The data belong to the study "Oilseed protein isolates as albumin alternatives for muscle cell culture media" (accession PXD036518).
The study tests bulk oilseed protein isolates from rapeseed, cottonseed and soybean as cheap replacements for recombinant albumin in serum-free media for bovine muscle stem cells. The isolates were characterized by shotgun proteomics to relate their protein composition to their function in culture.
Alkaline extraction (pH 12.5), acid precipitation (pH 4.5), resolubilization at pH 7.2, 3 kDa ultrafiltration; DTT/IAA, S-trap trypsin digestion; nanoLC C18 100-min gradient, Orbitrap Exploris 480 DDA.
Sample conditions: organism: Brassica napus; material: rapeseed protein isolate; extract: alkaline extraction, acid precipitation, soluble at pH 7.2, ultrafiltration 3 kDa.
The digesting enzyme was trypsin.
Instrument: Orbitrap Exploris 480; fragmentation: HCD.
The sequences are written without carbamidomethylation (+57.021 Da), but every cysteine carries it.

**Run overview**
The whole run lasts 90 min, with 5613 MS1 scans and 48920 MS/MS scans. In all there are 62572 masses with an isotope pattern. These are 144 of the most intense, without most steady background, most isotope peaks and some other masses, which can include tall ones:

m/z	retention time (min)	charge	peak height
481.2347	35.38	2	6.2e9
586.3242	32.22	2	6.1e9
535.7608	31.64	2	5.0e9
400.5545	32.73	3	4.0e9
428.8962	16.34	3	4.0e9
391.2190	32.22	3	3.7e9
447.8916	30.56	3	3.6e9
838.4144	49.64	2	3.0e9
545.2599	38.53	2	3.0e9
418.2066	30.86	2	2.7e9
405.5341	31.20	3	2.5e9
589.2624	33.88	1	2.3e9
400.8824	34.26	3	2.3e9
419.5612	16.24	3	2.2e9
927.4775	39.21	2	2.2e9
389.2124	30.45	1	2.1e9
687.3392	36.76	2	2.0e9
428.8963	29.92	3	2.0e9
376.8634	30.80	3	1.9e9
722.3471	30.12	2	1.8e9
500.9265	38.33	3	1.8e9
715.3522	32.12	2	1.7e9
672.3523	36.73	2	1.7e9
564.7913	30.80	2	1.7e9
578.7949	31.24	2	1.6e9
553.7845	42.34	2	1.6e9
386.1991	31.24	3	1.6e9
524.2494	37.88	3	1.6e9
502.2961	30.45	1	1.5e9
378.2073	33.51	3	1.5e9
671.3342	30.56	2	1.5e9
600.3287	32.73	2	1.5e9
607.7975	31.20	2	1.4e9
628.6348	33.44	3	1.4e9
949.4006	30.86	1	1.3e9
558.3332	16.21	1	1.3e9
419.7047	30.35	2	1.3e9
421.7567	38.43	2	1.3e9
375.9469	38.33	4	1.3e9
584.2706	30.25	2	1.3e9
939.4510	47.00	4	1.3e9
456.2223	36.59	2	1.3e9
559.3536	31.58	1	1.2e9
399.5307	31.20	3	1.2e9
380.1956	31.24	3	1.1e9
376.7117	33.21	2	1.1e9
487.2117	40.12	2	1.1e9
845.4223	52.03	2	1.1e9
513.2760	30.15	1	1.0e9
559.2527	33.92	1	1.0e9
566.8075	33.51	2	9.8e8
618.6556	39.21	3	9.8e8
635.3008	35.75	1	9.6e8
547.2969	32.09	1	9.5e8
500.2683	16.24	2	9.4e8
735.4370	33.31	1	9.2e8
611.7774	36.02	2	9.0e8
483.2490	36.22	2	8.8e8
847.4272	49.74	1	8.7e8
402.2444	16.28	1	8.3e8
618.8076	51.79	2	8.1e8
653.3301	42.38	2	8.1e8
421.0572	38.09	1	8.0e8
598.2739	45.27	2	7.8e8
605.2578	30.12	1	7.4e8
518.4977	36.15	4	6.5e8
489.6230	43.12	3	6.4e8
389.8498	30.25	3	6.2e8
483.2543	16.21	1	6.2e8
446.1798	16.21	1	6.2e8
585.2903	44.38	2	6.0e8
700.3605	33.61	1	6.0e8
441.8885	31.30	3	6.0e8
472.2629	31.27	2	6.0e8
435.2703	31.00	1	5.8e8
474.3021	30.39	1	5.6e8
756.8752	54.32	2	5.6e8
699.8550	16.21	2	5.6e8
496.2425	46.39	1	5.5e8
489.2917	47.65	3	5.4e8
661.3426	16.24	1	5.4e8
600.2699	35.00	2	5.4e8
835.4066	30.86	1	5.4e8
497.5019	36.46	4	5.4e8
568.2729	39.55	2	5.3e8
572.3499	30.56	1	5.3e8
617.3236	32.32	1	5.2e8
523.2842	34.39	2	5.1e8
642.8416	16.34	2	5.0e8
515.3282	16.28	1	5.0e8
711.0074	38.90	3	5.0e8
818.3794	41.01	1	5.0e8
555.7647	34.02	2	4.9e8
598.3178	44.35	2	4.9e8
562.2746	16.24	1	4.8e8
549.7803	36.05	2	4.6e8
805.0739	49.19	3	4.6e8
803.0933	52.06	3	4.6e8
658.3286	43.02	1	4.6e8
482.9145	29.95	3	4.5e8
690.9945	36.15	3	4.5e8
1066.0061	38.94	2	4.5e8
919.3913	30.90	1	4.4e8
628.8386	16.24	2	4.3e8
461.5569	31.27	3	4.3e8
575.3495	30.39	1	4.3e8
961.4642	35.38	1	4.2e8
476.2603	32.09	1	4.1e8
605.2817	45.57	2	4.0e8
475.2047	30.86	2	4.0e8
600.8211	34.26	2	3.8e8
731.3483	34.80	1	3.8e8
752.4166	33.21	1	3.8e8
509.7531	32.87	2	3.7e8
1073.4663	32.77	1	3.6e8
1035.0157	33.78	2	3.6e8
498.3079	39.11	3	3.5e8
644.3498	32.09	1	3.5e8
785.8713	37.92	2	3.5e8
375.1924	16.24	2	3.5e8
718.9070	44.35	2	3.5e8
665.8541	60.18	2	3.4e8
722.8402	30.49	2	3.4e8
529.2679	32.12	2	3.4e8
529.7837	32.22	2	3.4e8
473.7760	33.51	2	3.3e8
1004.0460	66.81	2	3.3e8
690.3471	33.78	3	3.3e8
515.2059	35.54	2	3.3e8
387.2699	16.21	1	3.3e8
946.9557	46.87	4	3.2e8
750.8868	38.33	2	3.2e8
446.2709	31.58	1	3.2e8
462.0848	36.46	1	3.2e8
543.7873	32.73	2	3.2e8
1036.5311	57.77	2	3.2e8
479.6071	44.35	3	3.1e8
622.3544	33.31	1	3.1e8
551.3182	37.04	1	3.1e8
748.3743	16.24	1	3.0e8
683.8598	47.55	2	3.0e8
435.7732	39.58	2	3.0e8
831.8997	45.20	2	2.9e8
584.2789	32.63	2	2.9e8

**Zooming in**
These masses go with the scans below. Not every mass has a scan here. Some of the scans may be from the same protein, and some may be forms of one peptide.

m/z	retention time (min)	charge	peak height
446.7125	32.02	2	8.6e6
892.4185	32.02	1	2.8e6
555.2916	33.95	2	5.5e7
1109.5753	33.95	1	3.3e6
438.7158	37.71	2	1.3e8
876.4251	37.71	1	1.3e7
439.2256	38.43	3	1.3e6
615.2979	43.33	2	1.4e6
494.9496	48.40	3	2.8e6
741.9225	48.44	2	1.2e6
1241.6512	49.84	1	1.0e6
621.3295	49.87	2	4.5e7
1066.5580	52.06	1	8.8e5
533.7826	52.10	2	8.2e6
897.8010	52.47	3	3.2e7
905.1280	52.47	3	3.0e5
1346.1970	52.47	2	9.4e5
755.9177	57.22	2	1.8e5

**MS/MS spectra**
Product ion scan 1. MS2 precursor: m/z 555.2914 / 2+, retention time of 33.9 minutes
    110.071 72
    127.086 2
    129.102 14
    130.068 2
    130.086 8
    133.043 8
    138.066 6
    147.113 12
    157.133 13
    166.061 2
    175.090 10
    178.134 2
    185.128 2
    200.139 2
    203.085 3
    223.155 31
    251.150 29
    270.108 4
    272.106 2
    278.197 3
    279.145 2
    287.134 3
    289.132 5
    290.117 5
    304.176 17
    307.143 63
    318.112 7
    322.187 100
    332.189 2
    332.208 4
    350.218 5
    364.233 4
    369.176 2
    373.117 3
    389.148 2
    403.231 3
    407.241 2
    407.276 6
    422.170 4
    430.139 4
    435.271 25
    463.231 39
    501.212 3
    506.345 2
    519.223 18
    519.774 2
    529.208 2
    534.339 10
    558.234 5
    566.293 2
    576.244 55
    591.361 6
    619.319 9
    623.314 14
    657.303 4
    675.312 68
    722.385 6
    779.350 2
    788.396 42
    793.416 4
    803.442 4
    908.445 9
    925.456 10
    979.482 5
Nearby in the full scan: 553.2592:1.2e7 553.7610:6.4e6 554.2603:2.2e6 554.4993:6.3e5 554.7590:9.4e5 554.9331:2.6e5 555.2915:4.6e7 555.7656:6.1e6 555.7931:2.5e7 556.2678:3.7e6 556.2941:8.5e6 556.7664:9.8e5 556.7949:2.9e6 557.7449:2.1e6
Best candidate: ALHIVGPDCK
Confidence in the match: confident
From: Peroxiredoxin (DARMORV10_C05P35800.1, A0A816L1W2)
Fragment assignments: 147.11 y1 | 307.14 y2 | 422.17 y3 | 519.22 y4 | 576.24 y5 | 675.31 y6 | 788.40 y7 | 925.46 y8 | 463.23 y8++ | 519.77 y9++ | 185.13 b2 | 322.19 b3 | 435.27 b4 | 534.34 b5 | 591.36 b6 | 803.44 b8 | 129.10 y1-H2O | 130.09 y1-NH3 | 289.13 y2-H2O | 290.12 y2-NH3 | 501.21 y4-H2O | 558.23 y5-H2O | 657.30 y6-H2O | 304.18 b3-H2O | 157.13 a2 | 407.28 a4 | 506.35 a5 | 223.16 int(LH-CO) | 251.15 int(LH) | 270.11 int(GPD) | 350.22 int(HIV) | 364.23 int(LHI) | 369.18 int(VGPD) | 373.12 int(PDC) | 407.24 int(HIVG) | 430.14 int(GPDC) | 110.07 Imm-H | 133.04 Imm-C(cam)
Likely also present: MADAVGYAGQK/2 at m/z 555.77, with 203.09 b2 | 318.11 b3 | 389.15 b4 | 403.23 y4 | 566.29 y5 | 623.31 y6 | 722.39 y7 | 793.42 y8 | 908.45 y9 | 979.48 y10

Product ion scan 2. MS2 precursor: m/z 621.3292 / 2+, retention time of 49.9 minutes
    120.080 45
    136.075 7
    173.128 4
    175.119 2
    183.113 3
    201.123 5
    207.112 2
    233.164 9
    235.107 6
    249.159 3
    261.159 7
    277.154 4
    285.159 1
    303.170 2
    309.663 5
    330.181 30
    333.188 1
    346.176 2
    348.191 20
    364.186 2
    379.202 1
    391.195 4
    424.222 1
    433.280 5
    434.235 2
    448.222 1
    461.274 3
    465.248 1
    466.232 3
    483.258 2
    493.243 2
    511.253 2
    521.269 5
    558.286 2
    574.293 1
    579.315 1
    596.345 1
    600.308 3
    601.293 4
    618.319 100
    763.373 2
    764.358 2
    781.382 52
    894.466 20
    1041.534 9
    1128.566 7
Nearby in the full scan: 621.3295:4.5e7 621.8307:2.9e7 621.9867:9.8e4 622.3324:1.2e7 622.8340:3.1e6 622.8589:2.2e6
Best candidate: LSFLYPSTTGR
Confidence in the match: confident
From: Peroxiredoxin (DARMORV10_C05P35800.1, A0A816L1W2)
Fragment assignments: 175.12 y1 | 333.19 y3 | 434.24 y4 | 521.27 y5 | 618.32 y6 | 309.66 y6++ | 781.38 y7 | 391.20 y7++ | 894.47 y8 | 1041.53 y9 | 1128.57 y10 | 201.12 b2 | 348.19 b3 | 461.27 b4 | 600.31 y6-H2O | 601.29 y6-NH3 | 763.37 y7-H2O | 764.36 y7-NH3 | 183.11 b2-H2O | 330.18 b3-H2O | 173.13 a2 | 433.28 a4 | 207.11 int(SF-CO) | 233.16 int(FL-CO) | 235.11 int(SF) | 249.16 int(LY-CO) | 261.16 int(FL) | 277.15 int(LY) | 424.22 int(FLY) | 511.25 int(SFLY) | 120.08 Imm-F | 136.08 Imm-Y

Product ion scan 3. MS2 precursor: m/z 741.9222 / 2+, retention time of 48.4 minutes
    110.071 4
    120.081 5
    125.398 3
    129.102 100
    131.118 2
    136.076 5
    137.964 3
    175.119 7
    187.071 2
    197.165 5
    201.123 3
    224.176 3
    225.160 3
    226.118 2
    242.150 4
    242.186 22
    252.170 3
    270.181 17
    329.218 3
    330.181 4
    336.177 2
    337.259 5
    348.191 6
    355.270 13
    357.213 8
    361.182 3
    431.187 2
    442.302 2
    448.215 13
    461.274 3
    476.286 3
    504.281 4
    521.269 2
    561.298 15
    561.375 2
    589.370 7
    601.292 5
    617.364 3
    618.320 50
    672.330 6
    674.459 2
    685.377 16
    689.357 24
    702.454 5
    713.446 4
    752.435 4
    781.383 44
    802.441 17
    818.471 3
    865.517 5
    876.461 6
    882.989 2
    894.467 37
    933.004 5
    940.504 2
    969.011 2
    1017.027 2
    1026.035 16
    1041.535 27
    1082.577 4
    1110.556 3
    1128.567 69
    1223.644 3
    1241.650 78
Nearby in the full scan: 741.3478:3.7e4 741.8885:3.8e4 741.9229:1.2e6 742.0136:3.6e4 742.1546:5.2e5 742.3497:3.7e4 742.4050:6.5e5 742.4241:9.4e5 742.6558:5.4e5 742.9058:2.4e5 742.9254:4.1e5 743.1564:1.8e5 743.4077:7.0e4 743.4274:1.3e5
Compared with scan 2, the neutral mass is about 241.19 Da heavier. Recurring here: that scan's y1, y5, y6, y7, y8, y9 and y10. Moved by the same mass: scan 2's b2 to 442.30 (b4 here), b3 to 589.37 (b5 here), b4 to 702.45 (b6 here).
Best candidate: IKLSFLYPSTTGR
Confidence in the match: confident
From: Peroxiredoxin (DARMORV10_C05P35800.1, A0A816L1W2)
Fragment assignments: 175.12 y1 | 521.27 y5 | 618.32 y6 | 781.38 y7 | 894.47 y8 | 1041.54 y9 | 1128.57 y10 | 1241.65 y11 | 685.38 y12++ | 242.19 b2 | 355.27 b3 | 442.30 b4 | 589.37 b5 | 702.45 b6 | 865.52 b7 | 601.29 y6-NH3 | 876.46 y8-H2O | 1110.56 y10-H2O | 1223.64 y11-H2O | 224.18 b2-H2O | 225.16 b2-NH3 | 337.26 b3-H2O | 561.38 a5 | 674.46 a6 | 201.12 int(LS) | 329.22 int(KLS) | 330.18 int(LSF-H2O) | 348.19 int(LSF) | 461.27 int(LSFL) | 476.29 int(KLSF) | 120.08 Imm-F | 136.08 Imm-Y

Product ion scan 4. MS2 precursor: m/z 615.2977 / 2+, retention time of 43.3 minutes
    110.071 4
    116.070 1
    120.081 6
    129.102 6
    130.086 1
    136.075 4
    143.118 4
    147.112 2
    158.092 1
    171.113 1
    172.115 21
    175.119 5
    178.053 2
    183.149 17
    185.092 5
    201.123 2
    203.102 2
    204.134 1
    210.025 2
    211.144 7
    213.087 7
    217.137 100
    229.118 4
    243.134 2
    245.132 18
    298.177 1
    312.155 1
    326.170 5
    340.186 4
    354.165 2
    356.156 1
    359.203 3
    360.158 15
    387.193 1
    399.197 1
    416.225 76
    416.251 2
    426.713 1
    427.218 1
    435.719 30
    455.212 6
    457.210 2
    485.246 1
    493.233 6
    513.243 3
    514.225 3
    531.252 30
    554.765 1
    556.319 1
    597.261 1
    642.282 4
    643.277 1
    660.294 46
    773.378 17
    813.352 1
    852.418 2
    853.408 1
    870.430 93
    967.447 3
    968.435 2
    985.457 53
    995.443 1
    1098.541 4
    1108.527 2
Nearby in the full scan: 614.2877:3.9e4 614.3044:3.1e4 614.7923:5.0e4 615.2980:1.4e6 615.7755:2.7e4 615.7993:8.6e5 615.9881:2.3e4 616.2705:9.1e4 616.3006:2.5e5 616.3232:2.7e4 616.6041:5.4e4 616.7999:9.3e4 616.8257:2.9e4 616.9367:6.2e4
Best candidate: MIDPIEN[Deamidated]GPSR
Confidence in the match: confident
From: Peroxiredoxin (DARMORV10_C05P35800.1, A0A816L1W2)
Fragment assignments: 175.12 y1 | 359.20 y3 | 416.23 y4 | 531.25 y5 | 660.29 y6 | 773.38 y7 | 387.19 y7++ | 870.43 y8 | 435.72 y8++ | 985.46 y9 | 493.23 y9++ | 1098.54 y10 | 245.13 b2 | 360.16 b3 | 457.21 b4 | 968.44 b9 | 158.09 y1-NH3 | 399.20 y4-NH3 | 513.24 y5-H2O | 514.23 y5-NH3 | 642.28 y6-H2O | 852.42 y8-H2O | 853.41 y8-NH3 | 426.71 y8-H2O++ | 967.45 y9-H2O | 217.14 a2 | 183.15 int(PI-CO) | 185.09 int(PS) | 201.12 int(ID-CO) | 211.14 int(PI) | 213.09 int(DP) | 229.12 int(ID) | 243.13 int(IE) | 326.17 int(IDP) | 340.19 int(PIE) | 455.21 int(DPIE) | 427.22 y8-H2O++ 13C

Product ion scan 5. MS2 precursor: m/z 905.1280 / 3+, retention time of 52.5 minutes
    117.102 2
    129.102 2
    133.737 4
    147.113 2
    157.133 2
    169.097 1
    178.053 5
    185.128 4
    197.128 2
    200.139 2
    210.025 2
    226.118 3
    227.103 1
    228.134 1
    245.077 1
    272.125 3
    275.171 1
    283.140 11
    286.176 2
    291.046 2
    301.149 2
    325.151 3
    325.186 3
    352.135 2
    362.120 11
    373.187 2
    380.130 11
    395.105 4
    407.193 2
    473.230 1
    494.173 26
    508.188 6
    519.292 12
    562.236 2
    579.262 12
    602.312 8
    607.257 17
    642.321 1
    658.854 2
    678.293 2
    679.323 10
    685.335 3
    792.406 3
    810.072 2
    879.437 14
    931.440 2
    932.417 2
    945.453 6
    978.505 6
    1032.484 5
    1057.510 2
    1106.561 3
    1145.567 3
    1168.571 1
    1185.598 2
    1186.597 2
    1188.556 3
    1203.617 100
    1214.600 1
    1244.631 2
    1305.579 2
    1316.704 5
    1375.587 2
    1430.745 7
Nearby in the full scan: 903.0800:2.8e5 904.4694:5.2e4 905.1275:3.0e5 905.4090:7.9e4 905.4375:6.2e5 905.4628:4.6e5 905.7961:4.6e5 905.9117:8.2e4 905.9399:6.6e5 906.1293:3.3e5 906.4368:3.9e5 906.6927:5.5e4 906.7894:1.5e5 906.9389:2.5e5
Best candidate: IATPVNWKPDEPVVISPAVSDEEAK, carrying a sodium ion in place of a proton (+21.982 Da) at an undetermined site
Confidence in the match: tentative
From: Peroxiredoxin (DARMORV10_C05P35800.1, A0A816L1W2), if the peptide is right
Fragment assignments: 147.11 y1 | 678.29 y6 | 945.45 y9 | 473.23 y9++ | 1032.48 y10 | 1145.57 y11 | 1244.63 y12 | 1214.60 y22++ | 810.07 y22+++ | 185.13 b2 | 286.18 b3 | 129.10 y1-H2O | 200.14 y2-H2O | 157.13 a2

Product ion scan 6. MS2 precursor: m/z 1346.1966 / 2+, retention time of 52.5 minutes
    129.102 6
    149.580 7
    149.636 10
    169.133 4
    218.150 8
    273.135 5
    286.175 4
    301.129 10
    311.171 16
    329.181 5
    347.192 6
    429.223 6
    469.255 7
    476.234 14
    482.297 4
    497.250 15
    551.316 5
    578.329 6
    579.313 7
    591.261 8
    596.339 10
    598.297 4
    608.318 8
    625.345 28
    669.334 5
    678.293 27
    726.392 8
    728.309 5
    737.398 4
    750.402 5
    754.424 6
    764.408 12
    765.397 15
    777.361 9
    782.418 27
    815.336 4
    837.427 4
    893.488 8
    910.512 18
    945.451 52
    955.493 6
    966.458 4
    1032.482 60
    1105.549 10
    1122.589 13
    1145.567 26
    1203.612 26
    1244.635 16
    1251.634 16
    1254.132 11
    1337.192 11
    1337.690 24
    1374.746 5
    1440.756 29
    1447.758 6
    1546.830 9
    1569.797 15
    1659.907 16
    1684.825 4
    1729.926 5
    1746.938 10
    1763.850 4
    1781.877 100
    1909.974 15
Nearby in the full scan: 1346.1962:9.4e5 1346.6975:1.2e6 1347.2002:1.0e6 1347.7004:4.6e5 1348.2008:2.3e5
Best candidate: IATPVNWKPDEPVVISPAVSDEEAK
Confidence in the match: confident
From: Peroxiredoxin (DARMORV10_C05P35800.1, A0A816L1W2)
Fragment assignments: 218.15 y2 | 347.19 y3 | 476.23 y4 | 591.26 y5 | 678.29 y6 | 777.36 y7 | 945.45 y9 | 1032.48 y10 | 1145.57 y11 | 1244.64 y12 | 1440.76 y14 | 1569.80 y15 | 1684.83 y16 | 1781.88 y17 | 1909.97 y18 | 955.49 y18++ | 1105.55 y20++ | 1203.61 y22++ | 1254.13 y23++ | 286.18 b3 | 482.30 b5 | 596.34 b6 | 782.42 b7 | 910.51 b8 | 1122.59 b10 | 1251.63 b11 | 1447.76 b13 | 1546.83 b14 | 1659.91 b15 | 1746.94 b16 | 129.10 y1-H2O | 329.18 y3-H2O | 578.33 b6-H2O | 579.31 b6-NH3 | 764.41 b7-H2O | 765.40 b7-NH3 | 893.49 b8-NH3 | 1729.93 b16-NH3 | 754.42 a7 | 1337.19 prec-H2O++ | 1337.69 prec-NH3++ | 273.14 int(NW-CO) | 301.13 int(NW) | 311.17 int(PVN) | 429.22 int(NWK) | 497.25 int(PVNW) | 625.35 int(PVNWK)

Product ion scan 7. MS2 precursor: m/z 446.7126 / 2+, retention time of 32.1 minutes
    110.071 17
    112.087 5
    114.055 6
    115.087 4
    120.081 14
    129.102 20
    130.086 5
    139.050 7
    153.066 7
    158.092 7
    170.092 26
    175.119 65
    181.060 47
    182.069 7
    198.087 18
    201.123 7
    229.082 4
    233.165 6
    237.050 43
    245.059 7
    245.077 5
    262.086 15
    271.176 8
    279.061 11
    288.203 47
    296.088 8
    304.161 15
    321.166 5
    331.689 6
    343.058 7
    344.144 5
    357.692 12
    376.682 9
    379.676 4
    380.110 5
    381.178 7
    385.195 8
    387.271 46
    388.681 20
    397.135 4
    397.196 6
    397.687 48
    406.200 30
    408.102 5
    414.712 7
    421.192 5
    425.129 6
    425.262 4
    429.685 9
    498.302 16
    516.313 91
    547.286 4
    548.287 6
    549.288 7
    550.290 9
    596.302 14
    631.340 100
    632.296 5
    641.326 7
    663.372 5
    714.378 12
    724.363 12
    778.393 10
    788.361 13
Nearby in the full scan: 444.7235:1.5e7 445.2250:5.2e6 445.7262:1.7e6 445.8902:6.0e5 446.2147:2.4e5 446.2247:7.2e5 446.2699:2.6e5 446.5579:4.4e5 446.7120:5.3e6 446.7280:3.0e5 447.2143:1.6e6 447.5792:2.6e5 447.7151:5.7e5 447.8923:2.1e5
Best candidate: NM[Oxidation]DEVLR
Confidence in the match: confident
From: Peroxiredoxin (DARMORV10_C05P35800.1, A0A816L1W2)
Fragment assignments: 175.12 y1 | 288.20 y2 | 387.27 y3 | 516.31 y4 | 631.34 y5 | 262.09 b2 | 158.09 y1-NH3 | 271.18 y2-NH3 | 498.30 y4-H2O | 714.38 y6-CH4SO | 381.18 y6-NH3++ | 198.09 b2-CH4SO | 245.06 b2-NH3 | 414.71 prec-CH4SO++ | 245.08 int(DE) | 344.14 int(DEV) | 112.09 Imm-R-NH3

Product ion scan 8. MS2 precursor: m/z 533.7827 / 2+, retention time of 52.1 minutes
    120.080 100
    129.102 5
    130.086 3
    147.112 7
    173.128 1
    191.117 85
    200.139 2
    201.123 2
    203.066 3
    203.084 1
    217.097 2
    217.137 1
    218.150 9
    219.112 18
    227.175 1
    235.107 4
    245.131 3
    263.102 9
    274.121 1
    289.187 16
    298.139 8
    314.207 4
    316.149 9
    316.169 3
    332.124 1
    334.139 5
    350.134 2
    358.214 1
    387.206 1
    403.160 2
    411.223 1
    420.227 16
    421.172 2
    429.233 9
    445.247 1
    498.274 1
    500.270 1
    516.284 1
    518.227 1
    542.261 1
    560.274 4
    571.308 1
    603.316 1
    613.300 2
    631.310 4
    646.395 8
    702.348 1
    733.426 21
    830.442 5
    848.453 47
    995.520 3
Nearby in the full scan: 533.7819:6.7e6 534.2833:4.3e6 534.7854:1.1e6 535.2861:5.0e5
Best candidate: AFDSLLMAAK
Confidence in the match: confident
From: Peroxiredoxin (DARMORV10_C05P35800.1, A0A816L1W2)
Fragment assignments: 147.11 y1 | 218.15 y2 | 289.19 y3 | 420.23 y4 | 646.40 y6 | 733.43 y7 | 848.45 y8 | 995.52 y9 | 219.11 b2 | 334.14 b3 | 421.17 b4 | 129.10 y1-H2O | 130.09 y1-NH3 | 200.14 y2-H2O | 201.12 y2-NH3 | 516.28 y5-NH3 | 358.21 y7-H2O++ | 830.44 y8-H2O | 403.16 b4-H2O | 191.12 a2 | 203.07 int(DS) | 203.08 int(MA) | 217.14 int(LM-CO) | 227.18 int(LL) | 235.11 int(FD-CO) | 245.13 int(LM) | 263.10 int(FD) | 274.12 int(MAA) | 298.14 int(DSL-H2O) | 314.21 int(SLL) | 316.15 int(DSL) | 316.17 int(LMA) | 332.12 int(FDS-H2O) | 350.13 int(FDS) | 387.21 int(LMAA) | 429.23 int(DSLL) | 445.25 int(SLLM) | 120.08 Imm-F

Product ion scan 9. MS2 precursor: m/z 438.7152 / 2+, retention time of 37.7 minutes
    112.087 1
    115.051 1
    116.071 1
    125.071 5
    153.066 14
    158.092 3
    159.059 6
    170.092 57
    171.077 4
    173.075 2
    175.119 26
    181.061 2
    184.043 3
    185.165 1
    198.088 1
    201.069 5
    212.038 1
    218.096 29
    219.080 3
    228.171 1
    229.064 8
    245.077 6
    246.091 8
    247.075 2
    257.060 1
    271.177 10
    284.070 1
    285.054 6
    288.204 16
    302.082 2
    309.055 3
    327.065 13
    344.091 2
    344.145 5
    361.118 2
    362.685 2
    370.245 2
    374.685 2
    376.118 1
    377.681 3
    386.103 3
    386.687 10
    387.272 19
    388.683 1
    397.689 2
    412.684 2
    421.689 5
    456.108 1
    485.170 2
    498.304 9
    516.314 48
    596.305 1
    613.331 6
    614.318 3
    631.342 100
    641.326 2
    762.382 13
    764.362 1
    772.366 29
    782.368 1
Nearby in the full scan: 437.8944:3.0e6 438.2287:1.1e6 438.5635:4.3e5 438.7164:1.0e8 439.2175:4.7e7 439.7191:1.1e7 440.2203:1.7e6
Relative to scan 7, this peptide measures about 15.99 Da lighter. Recurring here: scan 7's y1, y2, y3, y4 and y5. Moved by the same mass: that scan's b2 to 246.09.
Best candidate: NMDEVLR
Confidence in the match: confident
From: Peroxiredoxin (DARMORV10_C05P35800.1, A0A816L1W2)
Fragment assignments: 175.12 y1 | 288.20 y2 | 387.27 y3 | 516.31 y4 | 631.34 y5 | 762.38 y6 | 246.09 b2 | 361.12 b3 | 158.09 y1-NH3 | 271.18 y2-NH3 | 370.25 y3-NH3 | 498.30 y4-H2O | 613.33 y5-H2O | 614.32 y5-NH3 | 229.06 b2-NH3 | 344.09 b3-NH3 | 218.10 a2 | 219.08 int(MD-CO) | 245.08 int(DE) | 247.08 int(MD) | 344.15 int(DEV) | 376.12 int(MDE) | 112.09 Imm-R-NH3

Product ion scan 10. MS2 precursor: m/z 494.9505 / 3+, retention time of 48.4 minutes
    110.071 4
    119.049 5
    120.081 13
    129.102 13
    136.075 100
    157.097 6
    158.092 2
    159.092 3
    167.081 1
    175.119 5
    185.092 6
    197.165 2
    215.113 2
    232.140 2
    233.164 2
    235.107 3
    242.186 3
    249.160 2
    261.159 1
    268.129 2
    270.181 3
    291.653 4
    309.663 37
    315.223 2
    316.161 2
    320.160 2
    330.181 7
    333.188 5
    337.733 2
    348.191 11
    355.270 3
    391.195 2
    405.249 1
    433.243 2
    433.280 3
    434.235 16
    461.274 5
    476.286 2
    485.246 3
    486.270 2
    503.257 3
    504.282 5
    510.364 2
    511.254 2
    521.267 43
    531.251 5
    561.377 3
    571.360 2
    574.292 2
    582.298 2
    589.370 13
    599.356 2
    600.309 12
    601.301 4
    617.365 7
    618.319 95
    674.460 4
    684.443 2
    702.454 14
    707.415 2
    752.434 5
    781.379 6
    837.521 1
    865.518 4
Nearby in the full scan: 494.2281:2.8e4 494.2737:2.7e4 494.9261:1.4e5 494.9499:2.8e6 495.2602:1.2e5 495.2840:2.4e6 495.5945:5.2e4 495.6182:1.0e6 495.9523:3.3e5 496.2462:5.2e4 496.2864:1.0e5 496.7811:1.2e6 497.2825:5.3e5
Same neutral mass as scan 3, in a different charge state and at about the same time. Shared peaks include scan 3's b3, b5, b6, b7, y1, y5, y6 and y7.
Best candidate: IKLSFLYPSTTGR
Confidence in the match: confident
From: Peroxiredoxin (DARMORV10_C05P35800.1, A0A816L1W2)
Fragment assignments: 175.12 y1 | 232.14 y2 | 333.19 y3 | 434.24 y4 | 521.27 y5 | 618.32 y6 | 309.66 y6++ | 781.38 y7 | 391.20 y7++ | 242.19 b2 | 355.27 b3 | 589.37 b5 | 702.45 b6 | 865.52 b7 | 158.09 y1-NH3 | 215.11 y2-NH3 | 316.16 y3-NH3 | 503.26 y5-H2O | 600.31 y6-H2O | 571.36 b5-H2O | 684.44 b6-H2O | 561.38 a5 | 674.46 a6 | 837.52 a7 | 157.10 int(PS-CO) | 167.08 int(PS-H2O) | 185.09 int(PS) | 233.16 int(FL-CO) | 235.11 int(SF) | 261.16 int(FL) | 330.18 int(LSF-H2O) | 348.19 int(LSF) | 461.27 int(LSFL) | 476.29 int(KLSF) | 511.25 int(SFLY) | 120.08 Imm-F | 136.08 Imm-Y

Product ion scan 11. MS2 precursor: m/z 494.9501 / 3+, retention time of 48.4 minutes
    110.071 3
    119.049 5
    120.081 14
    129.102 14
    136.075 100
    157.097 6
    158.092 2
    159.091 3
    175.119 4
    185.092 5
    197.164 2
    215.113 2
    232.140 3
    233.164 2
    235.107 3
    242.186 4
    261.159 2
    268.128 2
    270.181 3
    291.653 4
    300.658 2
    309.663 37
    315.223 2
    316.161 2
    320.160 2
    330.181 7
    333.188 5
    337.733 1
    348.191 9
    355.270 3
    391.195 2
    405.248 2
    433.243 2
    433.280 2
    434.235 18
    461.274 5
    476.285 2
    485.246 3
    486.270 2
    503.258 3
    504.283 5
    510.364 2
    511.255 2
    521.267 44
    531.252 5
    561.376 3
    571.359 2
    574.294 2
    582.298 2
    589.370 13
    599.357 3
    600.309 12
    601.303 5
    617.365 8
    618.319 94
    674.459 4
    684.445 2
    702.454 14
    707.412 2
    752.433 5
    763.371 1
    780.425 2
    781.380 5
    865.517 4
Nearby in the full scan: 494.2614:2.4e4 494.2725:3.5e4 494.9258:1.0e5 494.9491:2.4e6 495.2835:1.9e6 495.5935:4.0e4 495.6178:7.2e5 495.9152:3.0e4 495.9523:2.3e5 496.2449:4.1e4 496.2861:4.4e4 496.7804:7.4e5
The same precursor as scan 10 and at about the same time. Shared peaks include that scan's y2, y3, y4, y5, y6, y6++, y7 and y7++.
Best candidate: IKLSFLYPSTTGR
Confidence in the match: confident
From: Peroxiredoxin (DARMORV10_C05P35800.1, A0A816L1W2)
Fragment assignments: 175.12 y1 | 232.14 y2 | 333.19 y3 | 434.24 y4 | 521.27 y5 | 618.32 y6 | 309.66 y6++ | 781.38 y7 | 391.20 y7++ | 242.19 b2 | 355.27 b3 | 589.37 b5 | 702.45 b6 | 865.52 b7 | 158.09 y1-NH3 | 215.11 y2-NH3 | 316.16 y3-NH3 | 503.26 y5-H2O | 600.31 y6-H2O | 300.66 y6-H2O++ | 763.37 y7-H2O | 571.36 b5-H2O | 684.45 b6-H2O | 561.38 a5 | 674.46 a6 | 157.10 int(PS-CO) | 185.09 int(PS) | 233.16 int(FL-CO) | 235.11 int(SF) | 261.16 int(FL) | 330.18 int(LSF-H2O) | 348.19 int(LSF) | 461.27 int(LSFL) | 476.29 int(KLSF) | 511.26 int(SFLY) | 120.08 Imm-F | 136.08 Imm-Y

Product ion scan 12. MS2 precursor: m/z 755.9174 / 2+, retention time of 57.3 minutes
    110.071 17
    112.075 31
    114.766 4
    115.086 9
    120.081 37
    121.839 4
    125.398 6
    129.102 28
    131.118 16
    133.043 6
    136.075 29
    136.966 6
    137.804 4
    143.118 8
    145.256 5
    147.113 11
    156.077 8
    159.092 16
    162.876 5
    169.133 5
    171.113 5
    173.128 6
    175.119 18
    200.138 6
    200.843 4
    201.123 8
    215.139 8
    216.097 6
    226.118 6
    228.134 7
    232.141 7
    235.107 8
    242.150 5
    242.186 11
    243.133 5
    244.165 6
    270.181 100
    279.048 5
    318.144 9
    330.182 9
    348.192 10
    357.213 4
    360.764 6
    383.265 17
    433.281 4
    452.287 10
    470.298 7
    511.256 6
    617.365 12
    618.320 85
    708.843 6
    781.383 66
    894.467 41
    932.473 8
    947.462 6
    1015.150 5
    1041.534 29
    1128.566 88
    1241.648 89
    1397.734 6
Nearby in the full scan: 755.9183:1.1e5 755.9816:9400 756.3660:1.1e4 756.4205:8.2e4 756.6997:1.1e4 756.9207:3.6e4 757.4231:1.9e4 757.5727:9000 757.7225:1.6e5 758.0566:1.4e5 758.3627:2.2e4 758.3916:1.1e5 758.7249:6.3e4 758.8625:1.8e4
Compared with scan 3, this peptide measures about 27.99 Da heavier. The peaks in common include scan 3's y1, y6, y7, y8, y9, y10 and y11. Shifted by that mass: that scan's b2 to 270.18, b3 to 383.27, b4 to 470.30, b5 to 617.37.
Best candidate: IK[Formyl]LSFLYPSTTGR
Confidence in the match: fairly confident
From: Peroxiredoxin (DARMORV10_C05P35800.1, A0A816L1W2)
Fragment assignments: 175.12 y1 | 232.14 y2 | 618.32 y6 | 781.38 y7 | 894.47 y8 | 1041.53 y9 | 1128.57 y10 | 1241.65 y11 | 1397.73 y12 | 270.18 b2 | 383.27 b3 | 470.30 b4 | 617.37 b5 | 452.29 b4-H2O | 357.21 b6-NH3++ | 242.19 a2 | 173.13 int(LS-CO) | 201.12 int(LS) | 235.11 int(SF) | 330.18 int(LSF-H2O) | 348.19 int(LSF) | 511.26 int(SFLY) | 120.08 Imm-F | 136.08 Imm-Y

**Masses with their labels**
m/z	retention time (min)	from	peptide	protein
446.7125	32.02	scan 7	NM[Oxidation]DEVLR	Peroxiredoxin (A0A816L1W2)
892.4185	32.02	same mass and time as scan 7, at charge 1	NM[Oxidation]DEVLR	Peroxiredoxin (A0A816L1W2)
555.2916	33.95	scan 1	ALHIVGPDCK	Peroxiredoxin (A0A816L1W2)
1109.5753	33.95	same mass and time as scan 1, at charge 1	ALHIVGPDCK	Peroxiredoxin (A0A816L1W2)
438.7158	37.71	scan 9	NMDEVLR	Peroxiredoxin (A0A816L1W2)
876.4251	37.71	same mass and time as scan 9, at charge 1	NMDEVLR	Peroxiredoxin (A0A816L1W2)
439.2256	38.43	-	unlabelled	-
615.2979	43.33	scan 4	MIDPIEN[Deamidated]GPSR	Peroxiredoxin (A0A816L1W2)
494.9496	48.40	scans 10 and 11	IKLSFLYPSTTGR	Peroxiredoxin (A0A816L1W2)
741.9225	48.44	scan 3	IKLSFLYPSTTGR	Peroxiredoxin (A0A816L1W2)
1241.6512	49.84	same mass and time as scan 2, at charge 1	LSFLYPSTTGR	Peroxiredoxin (A0A816L1W2)
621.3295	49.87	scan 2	LSFLYPSTTGR	Peroxiredoxin (A0A816L1W2)
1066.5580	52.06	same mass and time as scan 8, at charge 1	AFDSLLMAAK	Peroxiredoxin (A0A816L1W2)
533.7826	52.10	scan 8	AFDSLLMAAK	Peroxiredoxin (A0A816L1W2)
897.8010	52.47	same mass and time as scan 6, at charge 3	IATPVNWKPDEPVVISPAVSDEEAK	Peroxiredoxin (A0A816L1W2)
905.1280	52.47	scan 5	IATPVNWKPDEPVVISPAVSDEEAK with a sodium ion in place of a proton (+21.982 Da); the site is not settled (only a guess)	Peroxiredoxin (A0A816L1W2), if the peptide is right
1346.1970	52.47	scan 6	IATPVNWKPDEPVVISPAVSDEEAK	Peroxiredoxin (A0A816L1W2)
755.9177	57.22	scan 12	IK[Formyl]LSFLYPSTTGR	Peroxiredoxin (A0A816L1W2)

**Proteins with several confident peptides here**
- Scans 1, 2, 3, 4, 6, 7, 8, 9, 10, 11 and 12: 7 peptides of Peroxiredoxin (DARMORV10_C05P35800.1, A0A816L1W2). These scans cover residues 112-162 and 167-191 of its 216 residues. Scan 5 may belong here too.